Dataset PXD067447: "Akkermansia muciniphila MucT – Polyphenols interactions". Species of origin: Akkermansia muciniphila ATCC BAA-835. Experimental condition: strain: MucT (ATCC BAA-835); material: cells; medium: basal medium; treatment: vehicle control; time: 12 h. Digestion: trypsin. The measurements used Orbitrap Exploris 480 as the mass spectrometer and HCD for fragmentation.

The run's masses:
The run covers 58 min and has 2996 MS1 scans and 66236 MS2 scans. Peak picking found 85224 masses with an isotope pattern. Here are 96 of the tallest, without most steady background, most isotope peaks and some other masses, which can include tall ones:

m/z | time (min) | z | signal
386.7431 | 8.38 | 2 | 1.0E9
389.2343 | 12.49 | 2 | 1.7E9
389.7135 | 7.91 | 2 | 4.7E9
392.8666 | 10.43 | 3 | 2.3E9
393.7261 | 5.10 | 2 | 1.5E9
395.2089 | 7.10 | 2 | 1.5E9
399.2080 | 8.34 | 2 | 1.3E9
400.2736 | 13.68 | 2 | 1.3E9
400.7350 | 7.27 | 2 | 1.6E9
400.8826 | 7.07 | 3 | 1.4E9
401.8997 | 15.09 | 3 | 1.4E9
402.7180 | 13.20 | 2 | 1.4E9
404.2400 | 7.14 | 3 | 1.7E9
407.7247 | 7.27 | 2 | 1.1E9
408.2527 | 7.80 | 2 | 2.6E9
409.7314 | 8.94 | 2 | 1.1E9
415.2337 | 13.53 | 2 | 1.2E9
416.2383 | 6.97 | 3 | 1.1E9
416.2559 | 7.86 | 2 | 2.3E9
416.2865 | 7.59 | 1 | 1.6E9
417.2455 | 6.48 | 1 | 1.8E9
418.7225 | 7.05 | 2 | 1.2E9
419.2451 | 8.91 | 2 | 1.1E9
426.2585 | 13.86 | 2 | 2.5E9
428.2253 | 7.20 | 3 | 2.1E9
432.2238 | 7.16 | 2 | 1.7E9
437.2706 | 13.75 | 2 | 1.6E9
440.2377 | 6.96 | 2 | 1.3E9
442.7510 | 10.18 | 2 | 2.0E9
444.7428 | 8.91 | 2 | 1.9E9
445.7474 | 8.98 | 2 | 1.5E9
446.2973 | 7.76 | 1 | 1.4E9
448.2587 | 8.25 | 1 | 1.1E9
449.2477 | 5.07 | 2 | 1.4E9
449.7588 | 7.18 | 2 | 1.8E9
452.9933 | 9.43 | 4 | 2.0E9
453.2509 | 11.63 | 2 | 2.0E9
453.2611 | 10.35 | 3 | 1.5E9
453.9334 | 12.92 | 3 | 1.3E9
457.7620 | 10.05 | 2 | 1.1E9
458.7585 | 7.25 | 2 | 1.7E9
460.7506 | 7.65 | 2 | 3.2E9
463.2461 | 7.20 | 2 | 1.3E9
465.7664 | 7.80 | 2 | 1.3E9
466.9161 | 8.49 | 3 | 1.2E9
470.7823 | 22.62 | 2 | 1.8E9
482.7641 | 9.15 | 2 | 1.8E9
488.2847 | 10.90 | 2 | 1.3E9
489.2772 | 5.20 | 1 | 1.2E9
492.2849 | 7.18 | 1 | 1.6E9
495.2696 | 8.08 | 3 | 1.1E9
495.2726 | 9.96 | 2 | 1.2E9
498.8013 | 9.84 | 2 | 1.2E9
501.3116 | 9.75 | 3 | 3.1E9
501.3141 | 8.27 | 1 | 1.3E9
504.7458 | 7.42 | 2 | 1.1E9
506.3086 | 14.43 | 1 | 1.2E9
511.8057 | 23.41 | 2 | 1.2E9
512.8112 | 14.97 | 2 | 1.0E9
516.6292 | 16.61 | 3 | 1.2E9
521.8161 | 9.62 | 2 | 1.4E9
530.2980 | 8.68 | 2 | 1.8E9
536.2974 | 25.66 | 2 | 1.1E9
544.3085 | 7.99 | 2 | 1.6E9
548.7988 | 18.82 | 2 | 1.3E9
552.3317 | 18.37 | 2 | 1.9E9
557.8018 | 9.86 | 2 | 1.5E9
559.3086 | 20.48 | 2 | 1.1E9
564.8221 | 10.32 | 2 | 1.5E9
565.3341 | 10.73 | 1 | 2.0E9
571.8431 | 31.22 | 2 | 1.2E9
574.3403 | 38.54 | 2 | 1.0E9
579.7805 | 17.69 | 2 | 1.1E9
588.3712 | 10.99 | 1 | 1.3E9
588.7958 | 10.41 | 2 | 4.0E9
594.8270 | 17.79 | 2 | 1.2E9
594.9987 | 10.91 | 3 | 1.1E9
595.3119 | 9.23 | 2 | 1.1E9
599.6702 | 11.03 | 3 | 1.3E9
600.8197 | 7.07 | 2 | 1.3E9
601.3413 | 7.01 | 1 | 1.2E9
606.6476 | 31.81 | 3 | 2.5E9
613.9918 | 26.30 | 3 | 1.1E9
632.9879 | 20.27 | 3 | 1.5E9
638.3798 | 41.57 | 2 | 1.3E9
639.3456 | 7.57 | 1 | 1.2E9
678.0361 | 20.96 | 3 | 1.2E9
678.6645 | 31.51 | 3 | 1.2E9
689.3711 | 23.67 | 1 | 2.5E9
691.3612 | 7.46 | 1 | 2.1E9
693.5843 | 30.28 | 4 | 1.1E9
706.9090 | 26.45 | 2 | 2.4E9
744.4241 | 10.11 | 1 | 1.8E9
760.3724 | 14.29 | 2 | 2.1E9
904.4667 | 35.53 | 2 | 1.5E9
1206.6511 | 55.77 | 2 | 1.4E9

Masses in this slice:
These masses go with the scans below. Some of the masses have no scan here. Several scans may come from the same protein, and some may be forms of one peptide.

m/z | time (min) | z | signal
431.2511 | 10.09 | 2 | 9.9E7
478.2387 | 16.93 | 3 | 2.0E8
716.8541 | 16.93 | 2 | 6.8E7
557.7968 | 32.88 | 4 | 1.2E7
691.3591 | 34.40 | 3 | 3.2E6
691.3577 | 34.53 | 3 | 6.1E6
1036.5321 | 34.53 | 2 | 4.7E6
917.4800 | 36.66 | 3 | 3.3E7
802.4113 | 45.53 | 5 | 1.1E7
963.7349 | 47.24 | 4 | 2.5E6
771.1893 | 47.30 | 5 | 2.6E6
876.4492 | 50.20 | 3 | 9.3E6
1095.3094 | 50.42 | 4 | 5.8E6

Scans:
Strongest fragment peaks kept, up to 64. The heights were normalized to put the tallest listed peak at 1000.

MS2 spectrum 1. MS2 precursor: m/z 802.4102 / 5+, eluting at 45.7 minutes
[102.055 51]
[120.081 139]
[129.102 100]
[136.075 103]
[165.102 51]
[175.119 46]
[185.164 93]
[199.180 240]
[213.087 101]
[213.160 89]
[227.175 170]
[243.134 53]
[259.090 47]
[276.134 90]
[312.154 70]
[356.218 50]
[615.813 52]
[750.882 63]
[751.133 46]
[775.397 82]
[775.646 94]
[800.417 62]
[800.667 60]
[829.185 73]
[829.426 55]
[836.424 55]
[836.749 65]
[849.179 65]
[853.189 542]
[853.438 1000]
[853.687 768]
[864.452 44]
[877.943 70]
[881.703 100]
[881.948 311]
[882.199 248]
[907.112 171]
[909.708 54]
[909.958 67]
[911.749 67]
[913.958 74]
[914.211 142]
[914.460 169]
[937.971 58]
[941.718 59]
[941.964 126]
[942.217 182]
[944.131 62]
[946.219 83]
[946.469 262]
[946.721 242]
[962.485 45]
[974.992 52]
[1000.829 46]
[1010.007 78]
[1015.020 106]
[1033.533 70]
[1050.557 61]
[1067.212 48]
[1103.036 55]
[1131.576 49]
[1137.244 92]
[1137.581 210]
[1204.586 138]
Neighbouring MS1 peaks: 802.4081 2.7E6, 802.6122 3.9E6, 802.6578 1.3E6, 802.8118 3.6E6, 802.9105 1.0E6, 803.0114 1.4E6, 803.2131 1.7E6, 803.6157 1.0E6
Ions assigned: 175.119 = y1, 1033.533 = y25+++, 1137.244 = y28+++, 227.175 = b2, 356.218 = b3, 836.424 = y13-H2O++, 199.180 = a2, 102.055 = immonium E, 136.075 = immonium Y, 1137.581 = y28+++ isotope
Candidates, best first:
#1 ILEENPDVVDEEELRSLLQPTRLYHDVVEDMRR (60%)

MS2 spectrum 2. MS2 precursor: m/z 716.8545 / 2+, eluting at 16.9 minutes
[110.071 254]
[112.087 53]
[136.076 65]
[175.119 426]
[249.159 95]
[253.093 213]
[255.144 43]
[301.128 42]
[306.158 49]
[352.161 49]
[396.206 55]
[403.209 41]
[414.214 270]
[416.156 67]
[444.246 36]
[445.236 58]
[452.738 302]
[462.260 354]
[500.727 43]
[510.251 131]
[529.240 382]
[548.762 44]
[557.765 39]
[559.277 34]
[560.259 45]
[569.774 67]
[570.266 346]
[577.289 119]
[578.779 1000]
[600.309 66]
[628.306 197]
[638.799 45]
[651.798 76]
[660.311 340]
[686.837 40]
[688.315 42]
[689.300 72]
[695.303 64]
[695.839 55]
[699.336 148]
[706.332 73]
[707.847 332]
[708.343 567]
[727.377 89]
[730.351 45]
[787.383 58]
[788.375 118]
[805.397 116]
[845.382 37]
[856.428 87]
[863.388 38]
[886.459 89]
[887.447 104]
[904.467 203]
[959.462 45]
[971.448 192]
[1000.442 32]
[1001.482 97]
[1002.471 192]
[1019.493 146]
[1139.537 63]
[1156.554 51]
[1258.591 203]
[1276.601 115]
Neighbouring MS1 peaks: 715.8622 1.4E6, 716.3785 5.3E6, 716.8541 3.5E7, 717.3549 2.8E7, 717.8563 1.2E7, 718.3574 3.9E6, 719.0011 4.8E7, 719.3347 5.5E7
Ions assigned: 175.119 = y1, 462.260 = y3, 577.289 = y4, 706.332 = y5, 805.397 = y6, 904.467 = y7, 452.738 = y7++, 1019.493 = y8, 510.251 = y8++, 1156.554 = y9, 578.779 = y9++, 660.311 = y10++, 414.214 = b3, 529.240 = b4, 628.306 = b5, 727.377 = b6, 856.428 = b7, 971.448 = b8, 1258.591 = b10, 445.236 = y3-NH3, 559.277 = y4-H2O, 560.259 = y4-NH3, 688.315 = y5-H2O, 689.300 = y5-NH3, 787.383 = y6-H2O, 788.375 = y6-NH3, 886.459 = y7-H2O, 887.447 = y7-NH3, 1001.482 = y8-H2O, 1002.471 = y8-NH3, 569.774 = y9-H2O++, 570.266 = y9-NH3++, 651.798 = y10-NH3++, 396.206 = b3-H2O, 249.159 = a2, 707.847 = precursor-H2O++, 708.343 = precursor-NH3++, 253.093 = internal HD, 301.128 = internal YH, 352.161 = internal HDV, 416.156 = internal YHD, 110.071 = immonium H, 112.087 = immonium R-NH3, 136.076 = immonium Y
Candidates, best first:
#1 LYHDVVEDMRR (99%)

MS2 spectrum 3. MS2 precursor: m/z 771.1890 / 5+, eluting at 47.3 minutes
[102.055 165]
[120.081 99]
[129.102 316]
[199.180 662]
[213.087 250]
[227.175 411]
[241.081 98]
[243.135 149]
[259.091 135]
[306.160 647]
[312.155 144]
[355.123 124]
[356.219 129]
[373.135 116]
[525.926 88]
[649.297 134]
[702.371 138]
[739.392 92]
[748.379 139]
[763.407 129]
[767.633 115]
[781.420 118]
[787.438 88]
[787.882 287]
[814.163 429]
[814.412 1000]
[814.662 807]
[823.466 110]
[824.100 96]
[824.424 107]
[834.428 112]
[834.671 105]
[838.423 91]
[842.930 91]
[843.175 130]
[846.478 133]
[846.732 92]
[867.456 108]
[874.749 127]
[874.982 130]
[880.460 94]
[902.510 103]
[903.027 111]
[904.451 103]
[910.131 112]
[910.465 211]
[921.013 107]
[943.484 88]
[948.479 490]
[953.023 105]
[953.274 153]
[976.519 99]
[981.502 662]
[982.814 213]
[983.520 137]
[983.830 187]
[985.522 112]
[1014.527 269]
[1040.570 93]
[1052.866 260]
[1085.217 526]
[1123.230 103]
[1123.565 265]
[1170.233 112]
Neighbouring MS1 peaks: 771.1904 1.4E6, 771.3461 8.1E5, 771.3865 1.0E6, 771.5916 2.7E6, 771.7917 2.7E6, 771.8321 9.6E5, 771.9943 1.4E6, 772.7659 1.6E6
Ions assigned: 306.160 = y2, 649.297 = y5, 748.379 = y6, 824.100 = y20+++, 910.131 = y22+++, 948.479 = y23+++, 981.502 = y24+++, 1014.527 = y25+++, 1052.866 = y26+++, 1085.217 = y27+++, 1123.230 = y28+++, 227.175 = b2, 356.219 = b3, 910.465 = b8, 199.180 = a2, 312.155 = internal PDV, 373.135 = internal EEN, 102.055 = immonium E, 1123.565 = y28+++ isotope
Candidates, best first:
#1 ILEENPDVVDEEELRSLLQPTRLYHDVVEDMR (90%)

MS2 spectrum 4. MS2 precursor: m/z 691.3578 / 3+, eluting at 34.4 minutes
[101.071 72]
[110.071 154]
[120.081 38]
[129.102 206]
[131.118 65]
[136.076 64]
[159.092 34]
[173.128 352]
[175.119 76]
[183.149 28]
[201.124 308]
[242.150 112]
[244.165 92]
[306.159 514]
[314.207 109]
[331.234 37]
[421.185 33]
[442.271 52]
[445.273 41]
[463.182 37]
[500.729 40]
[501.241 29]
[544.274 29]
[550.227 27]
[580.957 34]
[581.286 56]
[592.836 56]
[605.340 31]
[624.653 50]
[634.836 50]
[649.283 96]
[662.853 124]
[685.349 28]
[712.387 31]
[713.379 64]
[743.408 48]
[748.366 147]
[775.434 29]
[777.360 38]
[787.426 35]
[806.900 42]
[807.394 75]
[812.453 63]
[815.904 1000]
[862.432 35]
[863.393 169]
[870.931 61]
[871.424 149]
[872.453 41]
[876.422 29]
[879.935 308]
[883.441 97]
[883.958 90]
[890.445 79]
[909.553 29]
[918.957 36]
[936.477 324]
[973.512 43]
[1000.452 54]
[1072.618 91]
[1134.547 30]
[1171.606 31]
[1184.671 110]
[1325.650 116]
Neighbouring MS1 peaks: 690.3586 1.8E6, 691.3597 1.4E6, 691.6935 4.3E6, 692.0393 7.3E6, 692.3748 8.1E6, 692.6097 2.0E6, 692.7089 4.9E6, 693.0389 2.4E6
Ions assigned: 175.119 = y1, 306.159 = y2, 421.185 = y3, 550.227 = y4, 748.366 = y6, 863.393 = y7, 1000.452 = y8, 500.729 = y8++, 815.904 = y13++, 879.935 = y14++, 936.477 = y15++, 624.653 = y15+++, 201.124 = b2, 314.207 = b3, 442.271 = b4, 909.553 = b8, 1072.618 = b9, 605.340 = b10++, 662.853 = b11++, 712.387 = b12++, 883.958 = b15++, 806.900 = y13-H2O++, 807.394 = y13-NH3++, 870.931 = y14-H2O++, 871.424 = y14-NH3++, 173.128 = a2, 685.349 = precursor-H2O+++, 242.150 = internal LQ, 101.071 = immonium Q, 110.071 = immonium H, 136.076 = immonium Y
Candidates, best first:
#1 SLLQPTRLYHDVVEDMR (99%)

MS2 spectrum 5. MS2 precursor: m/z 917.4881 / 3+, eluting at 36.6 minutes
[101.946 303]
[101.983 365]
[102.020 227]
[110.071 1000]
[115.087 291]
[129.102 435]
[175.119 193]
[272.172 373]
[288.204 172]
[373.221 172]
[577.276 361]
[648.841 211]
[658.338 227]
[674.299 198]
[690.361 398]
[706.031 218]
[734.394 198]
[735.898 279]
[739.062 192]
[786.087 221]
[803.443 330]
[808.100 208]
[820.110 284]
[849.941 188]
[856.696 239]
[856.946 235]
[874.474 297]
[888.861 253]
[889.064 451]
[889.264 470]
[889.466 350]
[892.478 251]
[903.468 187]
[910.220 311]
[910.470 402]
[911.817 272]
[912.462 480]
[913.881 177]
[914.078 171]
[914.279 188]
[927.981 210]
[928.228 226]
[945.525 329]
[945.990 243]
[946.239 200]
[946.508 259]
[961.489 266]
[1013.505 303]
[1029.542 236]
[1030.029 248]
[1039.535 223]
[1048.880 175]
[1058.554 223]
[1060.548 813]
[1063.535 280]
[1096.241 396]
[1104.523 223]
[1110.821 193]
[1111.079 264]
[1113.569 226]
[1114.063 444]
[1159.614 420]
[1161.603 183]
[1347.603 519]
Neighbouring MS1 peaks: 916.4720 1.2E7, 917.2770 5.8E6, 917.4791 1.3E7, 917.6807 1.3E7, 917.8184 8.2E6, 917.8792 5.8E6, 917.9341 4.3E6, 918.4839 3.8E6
Ions assigned: 175.119 = y1, 373.221 = y3, 735.898 = y12++, 892.478 = y15++, 1111.079 = y19-H2O++, 1060.548 = b18-NH3++, 911.817 = precursor-NH3+++
Candidates, best first:
#1 RILEENPDVVDEEELRSLLQPTR (60%)

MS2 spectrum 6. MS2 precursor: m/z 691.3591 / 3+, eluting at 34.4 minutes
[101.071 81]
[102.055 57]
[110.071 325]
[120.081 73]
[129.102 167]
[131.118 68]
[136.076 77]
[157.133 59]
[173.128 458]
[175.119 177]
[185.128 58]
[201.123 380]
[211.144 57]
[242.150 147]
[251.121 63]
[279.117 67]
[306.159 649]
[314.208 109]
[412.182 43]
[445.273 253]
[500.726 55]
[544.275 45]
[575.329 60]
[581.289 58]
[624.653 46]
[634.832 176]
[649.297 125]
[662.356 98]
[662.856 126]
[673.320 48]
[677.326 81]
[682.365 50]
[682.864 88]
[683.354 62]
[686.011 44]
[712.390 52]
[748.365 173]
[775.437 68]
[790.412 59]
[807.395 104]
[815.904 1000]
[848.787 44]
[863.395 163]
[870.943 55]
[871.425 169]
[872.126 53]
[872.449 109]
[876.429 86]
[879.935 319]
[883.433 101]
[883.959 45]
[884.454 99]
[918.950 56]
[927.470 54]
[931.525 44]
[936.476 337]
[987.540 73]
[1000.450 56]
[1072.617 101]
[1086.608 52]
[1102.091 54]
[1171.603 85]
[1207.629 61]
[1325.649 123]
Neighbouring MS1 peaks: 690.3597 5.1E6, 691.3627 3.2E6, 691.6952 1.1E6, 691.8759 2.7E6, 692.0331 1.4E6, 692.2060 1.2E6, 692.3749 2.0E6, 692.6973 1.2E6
The same precursor as scan 4 and at about the same time. The peaks in common include scan 4's y6, y7, y8, y8++, y13++, y14++, y15++ and y15+++.
Ions assigned: 175.119 = y1, 306.159 = y2, 649.297 = y5, 748.365 = y6, 863.395 = y7, 1000.450 = y8, 500.726 = y8++, 815.904 = y13++, 879.935 = y14++, 936.476 = y15++, 624.653 = y15+++, 201.123 = b2, 314.208 = b3, 1072.617 = b9, 662.856 = b11++, 712.390 = b12++, 883.959 = b15++, 807.395 = y13-NH3++, 871.425 = y14-NH3++, 927.470 = y15-H2O++, 173.128 = a2, 242.150 = internal LQ, 101.071 = immonium Q, 102.055 = immonium E, 110.071 = immonium H, 136.076 = immonium Y
Candidates, best first:
#1 SLLQPTRLYHDVVEDMR (99%)

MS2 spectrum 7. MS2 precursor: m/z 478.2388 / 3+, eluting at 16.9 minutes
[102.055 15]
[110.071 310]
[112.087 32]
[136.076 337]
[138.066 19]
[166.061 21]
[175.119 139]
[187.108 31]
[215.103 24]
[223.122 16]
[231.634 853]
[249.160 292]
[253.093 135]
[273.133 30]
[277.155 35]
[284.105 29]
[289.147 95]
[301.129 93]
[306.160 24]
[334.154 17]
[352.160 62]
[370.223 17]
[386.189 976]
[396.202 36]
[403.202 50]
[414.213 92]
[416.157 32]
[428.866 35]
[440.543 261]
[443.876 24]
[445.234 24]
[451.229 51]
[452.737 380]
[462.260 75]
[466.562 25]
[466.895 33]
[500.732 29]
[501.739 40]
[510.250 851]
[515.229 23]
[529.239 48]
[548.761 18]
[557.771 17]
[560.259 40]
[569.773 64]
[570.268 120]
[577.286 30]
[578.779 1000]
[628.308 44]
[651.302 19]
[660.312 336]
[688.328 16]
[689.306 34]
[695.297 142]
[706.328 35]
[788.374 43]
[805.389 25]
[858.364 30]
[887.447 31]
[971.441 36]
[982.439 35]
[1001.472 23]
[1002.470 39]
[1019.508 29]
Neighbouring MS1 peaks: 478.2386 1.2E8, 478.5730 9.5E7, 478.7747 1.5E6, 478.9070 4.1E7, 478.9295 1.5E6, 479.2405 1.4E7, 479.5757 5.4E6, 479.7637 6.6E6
The same neutral mass as scan 2, in a different charge state and at about the same time. Shared peaks include scan 2's y1, y3, y4, y5, y7++, y8++, y9++ and y10++.
Ions assigned: 175.119 = y1, 462.260 = y3, 231.634 = y3++, 577.286 = y4, 289.147 = y4++, 706.328 = y5, 403.202 = y6++, 452.737 = y7++, 510.250 = y8++, 578.779 = y9++, 386.189 = y9+++, 660.312 = y10++, 440.543 = y10+++, 277.155 = b2, 414.213 = b3, 529.239 = b4, 628.308 = b5, 971.441 = b8, 445.234 = y3-NH3, 223.122 = y3-NH3++, 560.259 = y4-NH3, 689.306 = y5-NH3, 788.374 = y6-NH3, 887.447 = y7-NH3, 1002.470 = y8-NH3, 501.739 = y8-NH3++, 569.773 = y9-H2O++, 570.268 = y9-NH3++, 651.302 = y10-H2O++, 396.202 = b3-H2O, 249.160 = a2, 187.108 = internal DV-CO, 215.103 = internal DV, 253.093 = internal HD, 273.133 = internal YH-CO, 301.129 = internal YH, 352.160 = internal HDV, 416.157 = internal YHD, 451.229 = internal HDVV, 102.055 = immonium E, 110.071 = immonium H, 112.087 = immonium R-NH3, 136.076 = immonium Y
Candidates, best first:
#1 LYHDVVEDMRR (99%)

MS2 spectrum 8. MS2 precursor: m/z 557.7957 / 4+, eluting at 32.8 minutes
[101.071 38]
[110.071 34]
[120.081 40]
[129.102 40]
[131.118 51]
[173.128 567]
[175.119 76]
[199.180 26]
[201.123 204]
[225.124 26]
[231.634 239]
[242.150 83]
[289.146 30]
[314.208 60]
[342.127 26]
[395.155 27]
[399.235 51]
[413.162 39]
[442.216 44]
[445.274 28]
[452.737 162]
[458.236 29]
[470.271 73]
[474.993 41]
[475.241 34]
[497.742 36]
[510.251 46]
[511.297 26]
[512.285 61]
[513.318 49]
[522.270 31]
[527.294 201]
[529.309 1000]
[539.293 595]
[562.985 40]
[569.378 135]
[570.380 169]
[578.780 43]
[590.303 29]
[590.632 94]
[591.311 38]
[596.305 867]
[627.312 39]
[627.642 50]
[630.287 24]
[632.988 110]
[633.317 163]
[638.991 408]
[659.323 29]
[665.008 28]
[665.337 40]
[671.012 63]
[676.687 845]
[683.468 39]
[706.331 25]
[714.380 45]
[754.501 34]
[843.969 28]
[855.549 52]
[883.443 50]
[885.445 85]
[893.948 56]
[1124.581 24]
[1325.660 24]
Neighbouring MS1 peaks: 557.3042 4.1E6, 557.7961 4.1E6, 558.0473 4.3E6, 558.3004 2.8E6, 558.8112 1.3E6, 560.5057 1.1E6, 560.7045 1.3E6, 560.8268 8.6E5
Relative to scan 6, the neutral mass is about 156.10 Da heavier. The peaks in common include scan 6's b2, b3 and y1. Moved by the same mass, divided by the ion's charge: scan 6's y8++ to 578.780 (y9++ here), y13++ to 893.948 (y14++ here), y15+++ to 676.687 (y16+++ here).
Ions assigned: 175.119 = y1, 231.634 = y3++, 289.146 = y4++, 706.331 = y5, 452.737 = y7++, 510.251 = y8++, 578.780 = y9++, 893.948 = y14++, 596.305 = y14+++, 638.991 = y15+++, 676.687 = y16+++, 714.380 = y17+++, 201.123 = b2, 314.208 = b3, 633.317 = b16+++, 885.445 = y14-NH3++, 173.128 = a2, 242.150 = internal LQ, 101.071 = immonium Q, 110.071 = immonium H
Candidates, best first:
#1 SLLQPTRLYHDVVEDMRR (99%)

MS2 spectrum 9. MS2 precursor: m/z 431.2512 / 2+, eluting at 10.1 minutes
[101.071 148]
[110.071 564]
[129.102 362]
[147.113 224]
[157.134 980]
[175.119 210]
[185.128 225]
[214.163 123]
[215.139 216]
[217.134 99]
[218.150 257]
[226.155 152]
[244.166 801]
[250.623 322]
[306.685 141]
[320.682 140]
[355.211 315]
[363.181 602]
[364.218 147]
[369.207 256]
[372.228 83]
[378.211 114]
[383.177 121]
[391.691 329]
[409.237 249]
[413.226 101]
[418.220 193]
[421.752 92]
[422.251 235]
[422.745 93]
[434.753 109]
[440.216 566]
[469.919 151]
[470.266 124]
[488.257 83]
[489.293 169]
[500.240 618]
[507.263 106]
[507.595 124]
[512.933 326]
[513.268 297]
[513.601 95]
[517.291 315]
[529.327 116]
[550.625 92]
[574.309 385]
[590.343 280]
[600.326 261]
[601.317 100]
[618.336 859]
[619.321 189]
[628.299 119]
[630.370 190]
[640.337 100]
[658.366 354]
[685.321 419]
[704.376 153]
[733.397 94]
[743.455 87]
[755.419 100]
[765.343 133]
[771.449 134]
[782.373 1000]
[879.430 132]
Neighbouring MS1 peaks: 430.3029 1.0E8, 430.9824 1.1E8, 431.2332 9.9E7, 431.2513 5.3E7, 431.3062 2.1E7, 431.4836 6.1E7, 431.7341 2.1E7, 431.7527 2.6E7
Ions assigned: 147.113 = y1, 244.166 = y2, 418.220 = b3, 517.291 = b4, 618.336 = b5, 129.102 = y1-H2O, 226.155 = y2-H2O, 600.326 = b5-H2O, 489.293 = a4, 590.343 = a5
Candidates, best first:
#1 RFNVTPK (50%)
Probably co-isolated: ALEKRPFPPGQHGMR [z=4] - 175.119 = y1, 185.128 = b2, 363.181 = y3, 500.240 = y4, 628.299 = y5, 685.321 = y6, 782.373 = y7, 879.430 = y8

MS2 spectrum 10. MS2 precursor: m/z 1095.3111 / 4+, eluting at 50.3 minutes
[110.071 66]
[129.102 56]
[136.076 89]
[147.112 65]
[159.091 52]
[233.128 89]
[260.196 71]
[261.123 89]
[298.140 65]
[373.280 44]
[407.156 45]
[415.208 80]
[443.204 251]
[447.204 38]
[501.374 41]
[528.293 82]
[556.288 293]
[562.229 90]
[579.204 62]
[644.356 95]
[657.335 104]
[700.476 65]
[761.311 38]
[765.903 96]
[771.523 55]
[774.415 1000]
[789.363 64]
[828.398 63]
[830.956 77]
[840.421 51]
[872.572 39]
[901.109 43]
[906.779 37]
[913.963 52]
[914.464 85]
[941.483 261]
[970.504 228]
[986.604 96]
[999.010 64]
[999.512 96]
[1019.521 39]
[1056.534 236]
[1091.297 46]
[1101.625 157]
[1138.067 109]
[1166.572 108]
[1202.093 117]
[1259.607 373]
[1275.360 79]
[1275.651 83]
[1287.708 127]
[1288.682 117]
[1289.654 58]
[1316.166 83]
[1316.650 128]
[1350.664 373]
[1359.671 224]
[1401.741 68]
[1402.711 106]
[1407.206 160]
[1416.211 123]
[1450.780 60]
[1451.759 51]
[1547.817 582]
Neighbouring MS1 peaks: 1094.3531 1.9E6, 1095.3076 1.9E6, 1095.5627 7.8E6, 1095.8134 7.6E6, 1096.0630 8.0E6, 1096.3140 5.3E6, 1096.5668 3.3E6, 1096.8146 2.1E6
Ions assigned: 147.112 = y1, 260.196 = y2, 373.280 = y3, 501.374 = y4, 700.476 = y6, 771.523 = y7, 872.572 = y8, 986.604 = y9, 1101.625 = y10, 1287.708 = y11, 644.356 = y11++, 1450.780 = y12, 1547.817 = y13, 774.415 = y13++, 830.956 = y14++, 443.204 = b4, 556.288 = b5, 657.335 = b6, 828.398 = b9, 941.483 = b10, 840.421 = b16++, 913.963 = b17++, 970.504 = b18++, 999.010 = b19++, 1056.534 = b20++, 1138.067 = b21++, 1166.572 = b22++, 1202.093 = b23++, 1259.607 = b24++, 1316.166 = b25++, 1359.671 = b26++, 906.779 = b26+++, 1416.211 = b27++, 129.102 = y1-H2O, 765.903 = y13-NH3++, 1350.664 = b26-H2O++, 1407.206 = b27-H2O++, 415.208 = a4, 528.293 = a5, 233.128 = internal PY-CO, 261.123 = internal PY, 407.156 = internal DYGA, 447.204 = internal PYW, 562.229 = internal PYWD, 110.071 = immonium H, 136.076 = immonium Y, 159.091 = immonium W, 914.464 = b17++ isotope, 999.512 = b19++ isotope
Candidates, best first:
#1 AYAHITGGGLPENLERFLGDYGADLSIPYWDNTAAQKILK (99%)

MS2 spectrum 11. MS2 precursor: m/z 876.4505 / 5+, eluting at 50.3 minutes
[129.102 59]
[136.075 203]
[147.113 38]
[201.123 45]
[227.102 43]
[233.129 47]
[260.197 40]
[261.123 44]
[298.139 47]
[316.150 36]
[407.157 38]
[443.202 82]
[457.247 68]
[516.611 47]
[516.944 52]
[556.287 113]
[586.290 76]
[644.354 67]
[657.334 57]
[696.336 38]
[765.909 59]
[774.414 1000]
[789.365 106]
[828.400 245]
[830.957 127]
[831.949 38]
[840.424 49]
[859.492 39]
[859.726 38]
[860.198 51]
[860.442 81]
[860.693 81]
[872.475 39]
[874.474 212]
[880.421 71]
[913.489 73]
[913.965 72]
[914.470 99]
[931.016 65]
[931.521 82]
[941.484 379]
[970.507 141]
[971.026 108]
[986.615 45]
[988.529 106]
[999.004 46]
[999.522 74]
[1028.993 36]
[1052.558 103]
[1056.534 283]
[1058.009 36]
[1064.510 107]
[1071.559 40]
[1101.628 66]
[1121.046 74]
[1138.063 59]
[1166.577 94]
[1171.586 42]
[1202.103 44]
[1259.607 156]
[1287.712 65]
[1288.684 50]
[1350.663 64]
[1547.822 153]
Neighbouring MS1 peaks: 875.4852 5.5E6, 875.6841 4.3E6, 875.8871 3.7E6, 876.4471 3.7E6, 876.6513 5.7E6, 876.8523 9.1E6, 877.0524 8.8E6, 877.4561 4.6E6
The same neutral mass as scan 10, in a different charge state and at about the same time. Recurring here: that scan's y1, y2, y10, y11, y11++, y13, y13++ and y14++.
Ions assigned: 147.113 = y1, 260.197 = y2, 1101.628 = y10, 1287.712 = y11, 644.354 = y11++, 1547.822 = y13, 774.414 = y13++, 516.611 = y13+++, 830.957 = y14++, 874.474 = y15++, 931.016 = y16++, 988.529 = y17++, 1052.558 = y19++, 443.202 = b4, 556.287 = b5, 657.334 = b6, 828.400 = b9, 941.484 = b10, 840.424 = b16++, 913.965 = b17++, 970.507 = b18++, 999.004 = b19++, 1056.534 = b20++, 1138.063 = b21++, 1166.577 = b22++, 1202.103 = b23++, 1259.607 = b24++, 129.102 = y1-H2O, 765.909 = y13-NH3++, 1350.663 = b26-H2O++, 913.489 = a10, 201.123 = internal LS, 227.102 = internal PE, 233.129 = internal PY-CO, 261.123 = internal PY, 298.139 = internal DLS-H2O, 316.150 = internal DLS, 407.157 = internal DYGA, 136.075 = immonium Y, 516.944 = y13+++ isotope, 914.470 = b17++ isotope, 931.521 = y16++ isotope
Candidates, best first:
#1 AYAHITGGGLPENLERFLGDYGADLSIPYWDNTAAQKILK (99%)

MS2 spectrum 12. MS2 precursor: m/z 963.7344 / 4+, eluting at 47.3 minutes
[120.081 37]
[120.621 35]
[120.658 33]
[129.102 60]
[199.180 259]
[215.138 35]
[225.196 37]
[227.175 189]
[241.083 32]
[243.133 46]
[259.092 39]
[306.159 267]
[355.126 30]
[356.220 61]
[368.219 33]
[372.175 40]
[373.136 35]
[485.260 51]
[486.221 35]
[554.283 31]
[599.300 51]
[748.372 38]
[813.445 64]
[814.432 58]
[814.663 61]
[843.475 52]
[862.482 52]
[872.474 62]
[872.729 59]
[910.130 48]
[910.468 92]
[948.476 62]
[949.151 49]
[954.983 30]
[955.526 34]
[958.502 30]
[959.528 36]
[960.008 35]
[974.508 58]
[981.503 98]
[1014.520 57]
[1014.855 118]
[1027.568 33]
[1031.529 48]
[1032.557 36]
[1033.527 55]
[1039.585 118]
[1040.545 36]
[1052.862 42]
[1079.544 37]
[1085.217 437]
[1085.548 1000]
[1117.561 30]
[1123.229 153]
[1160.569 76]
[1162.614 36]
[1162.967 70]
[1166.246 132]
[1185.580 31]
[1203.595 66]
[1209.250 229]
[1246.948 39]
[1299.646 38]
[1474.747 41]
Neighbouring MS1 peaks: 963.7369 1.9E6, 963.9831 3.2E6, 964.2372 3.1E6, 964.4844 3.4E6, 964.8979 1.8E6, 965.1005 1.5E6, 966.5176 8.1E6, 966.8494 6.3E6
Same neutral mass as scan 3, in a different charge state and at about the same time. Recurring here: that scan's y6, y22+++, y23+++, y24+++, y25+++, y26+++, y27+++ and y28+++.
Ions assigned: 306.159 = y2, 748.372 = y6, 910.130 = y22+++, 948.476 = y23+++, 981.503 = y24+++, 1014.520 = y25+++, 1052.862 = y26+++, 1085.217 = y27+++, 1123.229 = y28+++, 1166.246 = y29+++, 1209.250 = y30+++, 1246.948 = y31+++, 227.175 = b2, 356.220 = b3, 485.260 = b4, 599.300 = b5, 910.468 = b8, 1162.614 = y19-NH3++, 199.180 = a2, 215.138 = internal LE-CO, 241.083 = internal EE-H2O, 243.133 = internal LE, 259.092 = internal EE, 355.126 = internal EEN-H2O, 372.175 = internal LEE, 373.136 = internal EEN, 486.221 = internal LEEN, 1014.855 = y25+++ isotope, 1085.548 = y27+++ isotope
Candidates, best first:
#1 ILEENPDVVDEEELRSLLQPTRLYHDVVEDMR (90%)

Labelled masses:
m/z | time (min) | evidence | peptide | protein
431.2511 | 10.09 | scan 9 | RFNVTPK (only a guess) | Phosphoribosylformylglycinamidine cyclo-ligase (B2UNI3), if the peptide is right
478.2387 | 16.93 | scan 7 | LYHDVVEDMRR | Phosphoribosylformylglycinamidine cyclo-ligase (B2UNI3)
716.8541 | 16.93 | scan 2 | LYHDVVEDMRR | Phosphoribosylformylglycinamidine cyclo-ligase (B2UNI3)
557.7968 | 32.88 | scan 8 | SLLQPTRLYHDVVEDMRR | Phosphoribosylformylglycinamidine cyclo-ligase (B2UNI3)
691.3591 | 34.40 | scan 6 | SLLQPTRLYHDVVEDMR | Phosphoribosylformylglycinamidine cyclo-ligase (B2UNI3)
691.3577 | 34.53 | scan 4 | SLLQPTRLYHDVVEDMR | Phosphoribosylformylglycinamidine cyclo-ligase (B2UNI3)
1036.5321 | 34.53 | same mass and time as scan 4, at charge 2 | SLLQPTRLYHDVVEDMR | Phosphoribosylformylglycinamidine cyclo-ligase (B2UNI3)
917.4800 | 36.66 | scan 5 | RILEENPDVVDEEELRSLLQPTR (uncertain) | Phosphoribosylformylglycinamidine cyclo-ligase (B2UNI3), if the peptide is right
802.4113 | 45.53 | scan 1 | ILEENPDVVDEEELRSLLQPTRLYHDVVEDMRR (uncertain) | Phosphoribosylformylglycinamidine cyclo-ligase (B2UNI3), if the peptide is right
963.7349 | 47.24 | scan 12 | ILEENPDVVDEEELRSLLQPTRLYHDVVEDMR | Phosphoribosylformylglycinamidine cyclo-ligase (B2UNI3)
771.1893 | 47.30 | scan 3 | ILEENPDVVDEEELRSLLQPTRLYHDVVEDMR | Phosphoribosylformylglycinamidine cyclo-ligase (B2UNI3)
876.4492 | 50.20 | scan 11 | AYAHITGGGLPENLERFLGDYGADLSIPYWDNTAAQKILK | Phosphoribosylformylglycinamidine cyclo-ligase (B2UNI3)
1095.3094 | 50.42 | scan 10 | AYAHITGGGLPENLERFLGDYGADLSIPYWDNTAAQKILK | Phosphoribosylformylglycinamidine cyclo-ligase (B2UNI3)

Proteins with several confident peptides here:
- Scans 2, 3, 4, 6, 7, 8, 10, 11 and 12: 5 peptides of Phosphoribosylformylglycinamidine cyclo-ligase (Amuc_0457, B2UNI3). These scans cover residues 200-232 and 239-278 of its 333 residues. Scans 1, 5 and 9 may belong here too.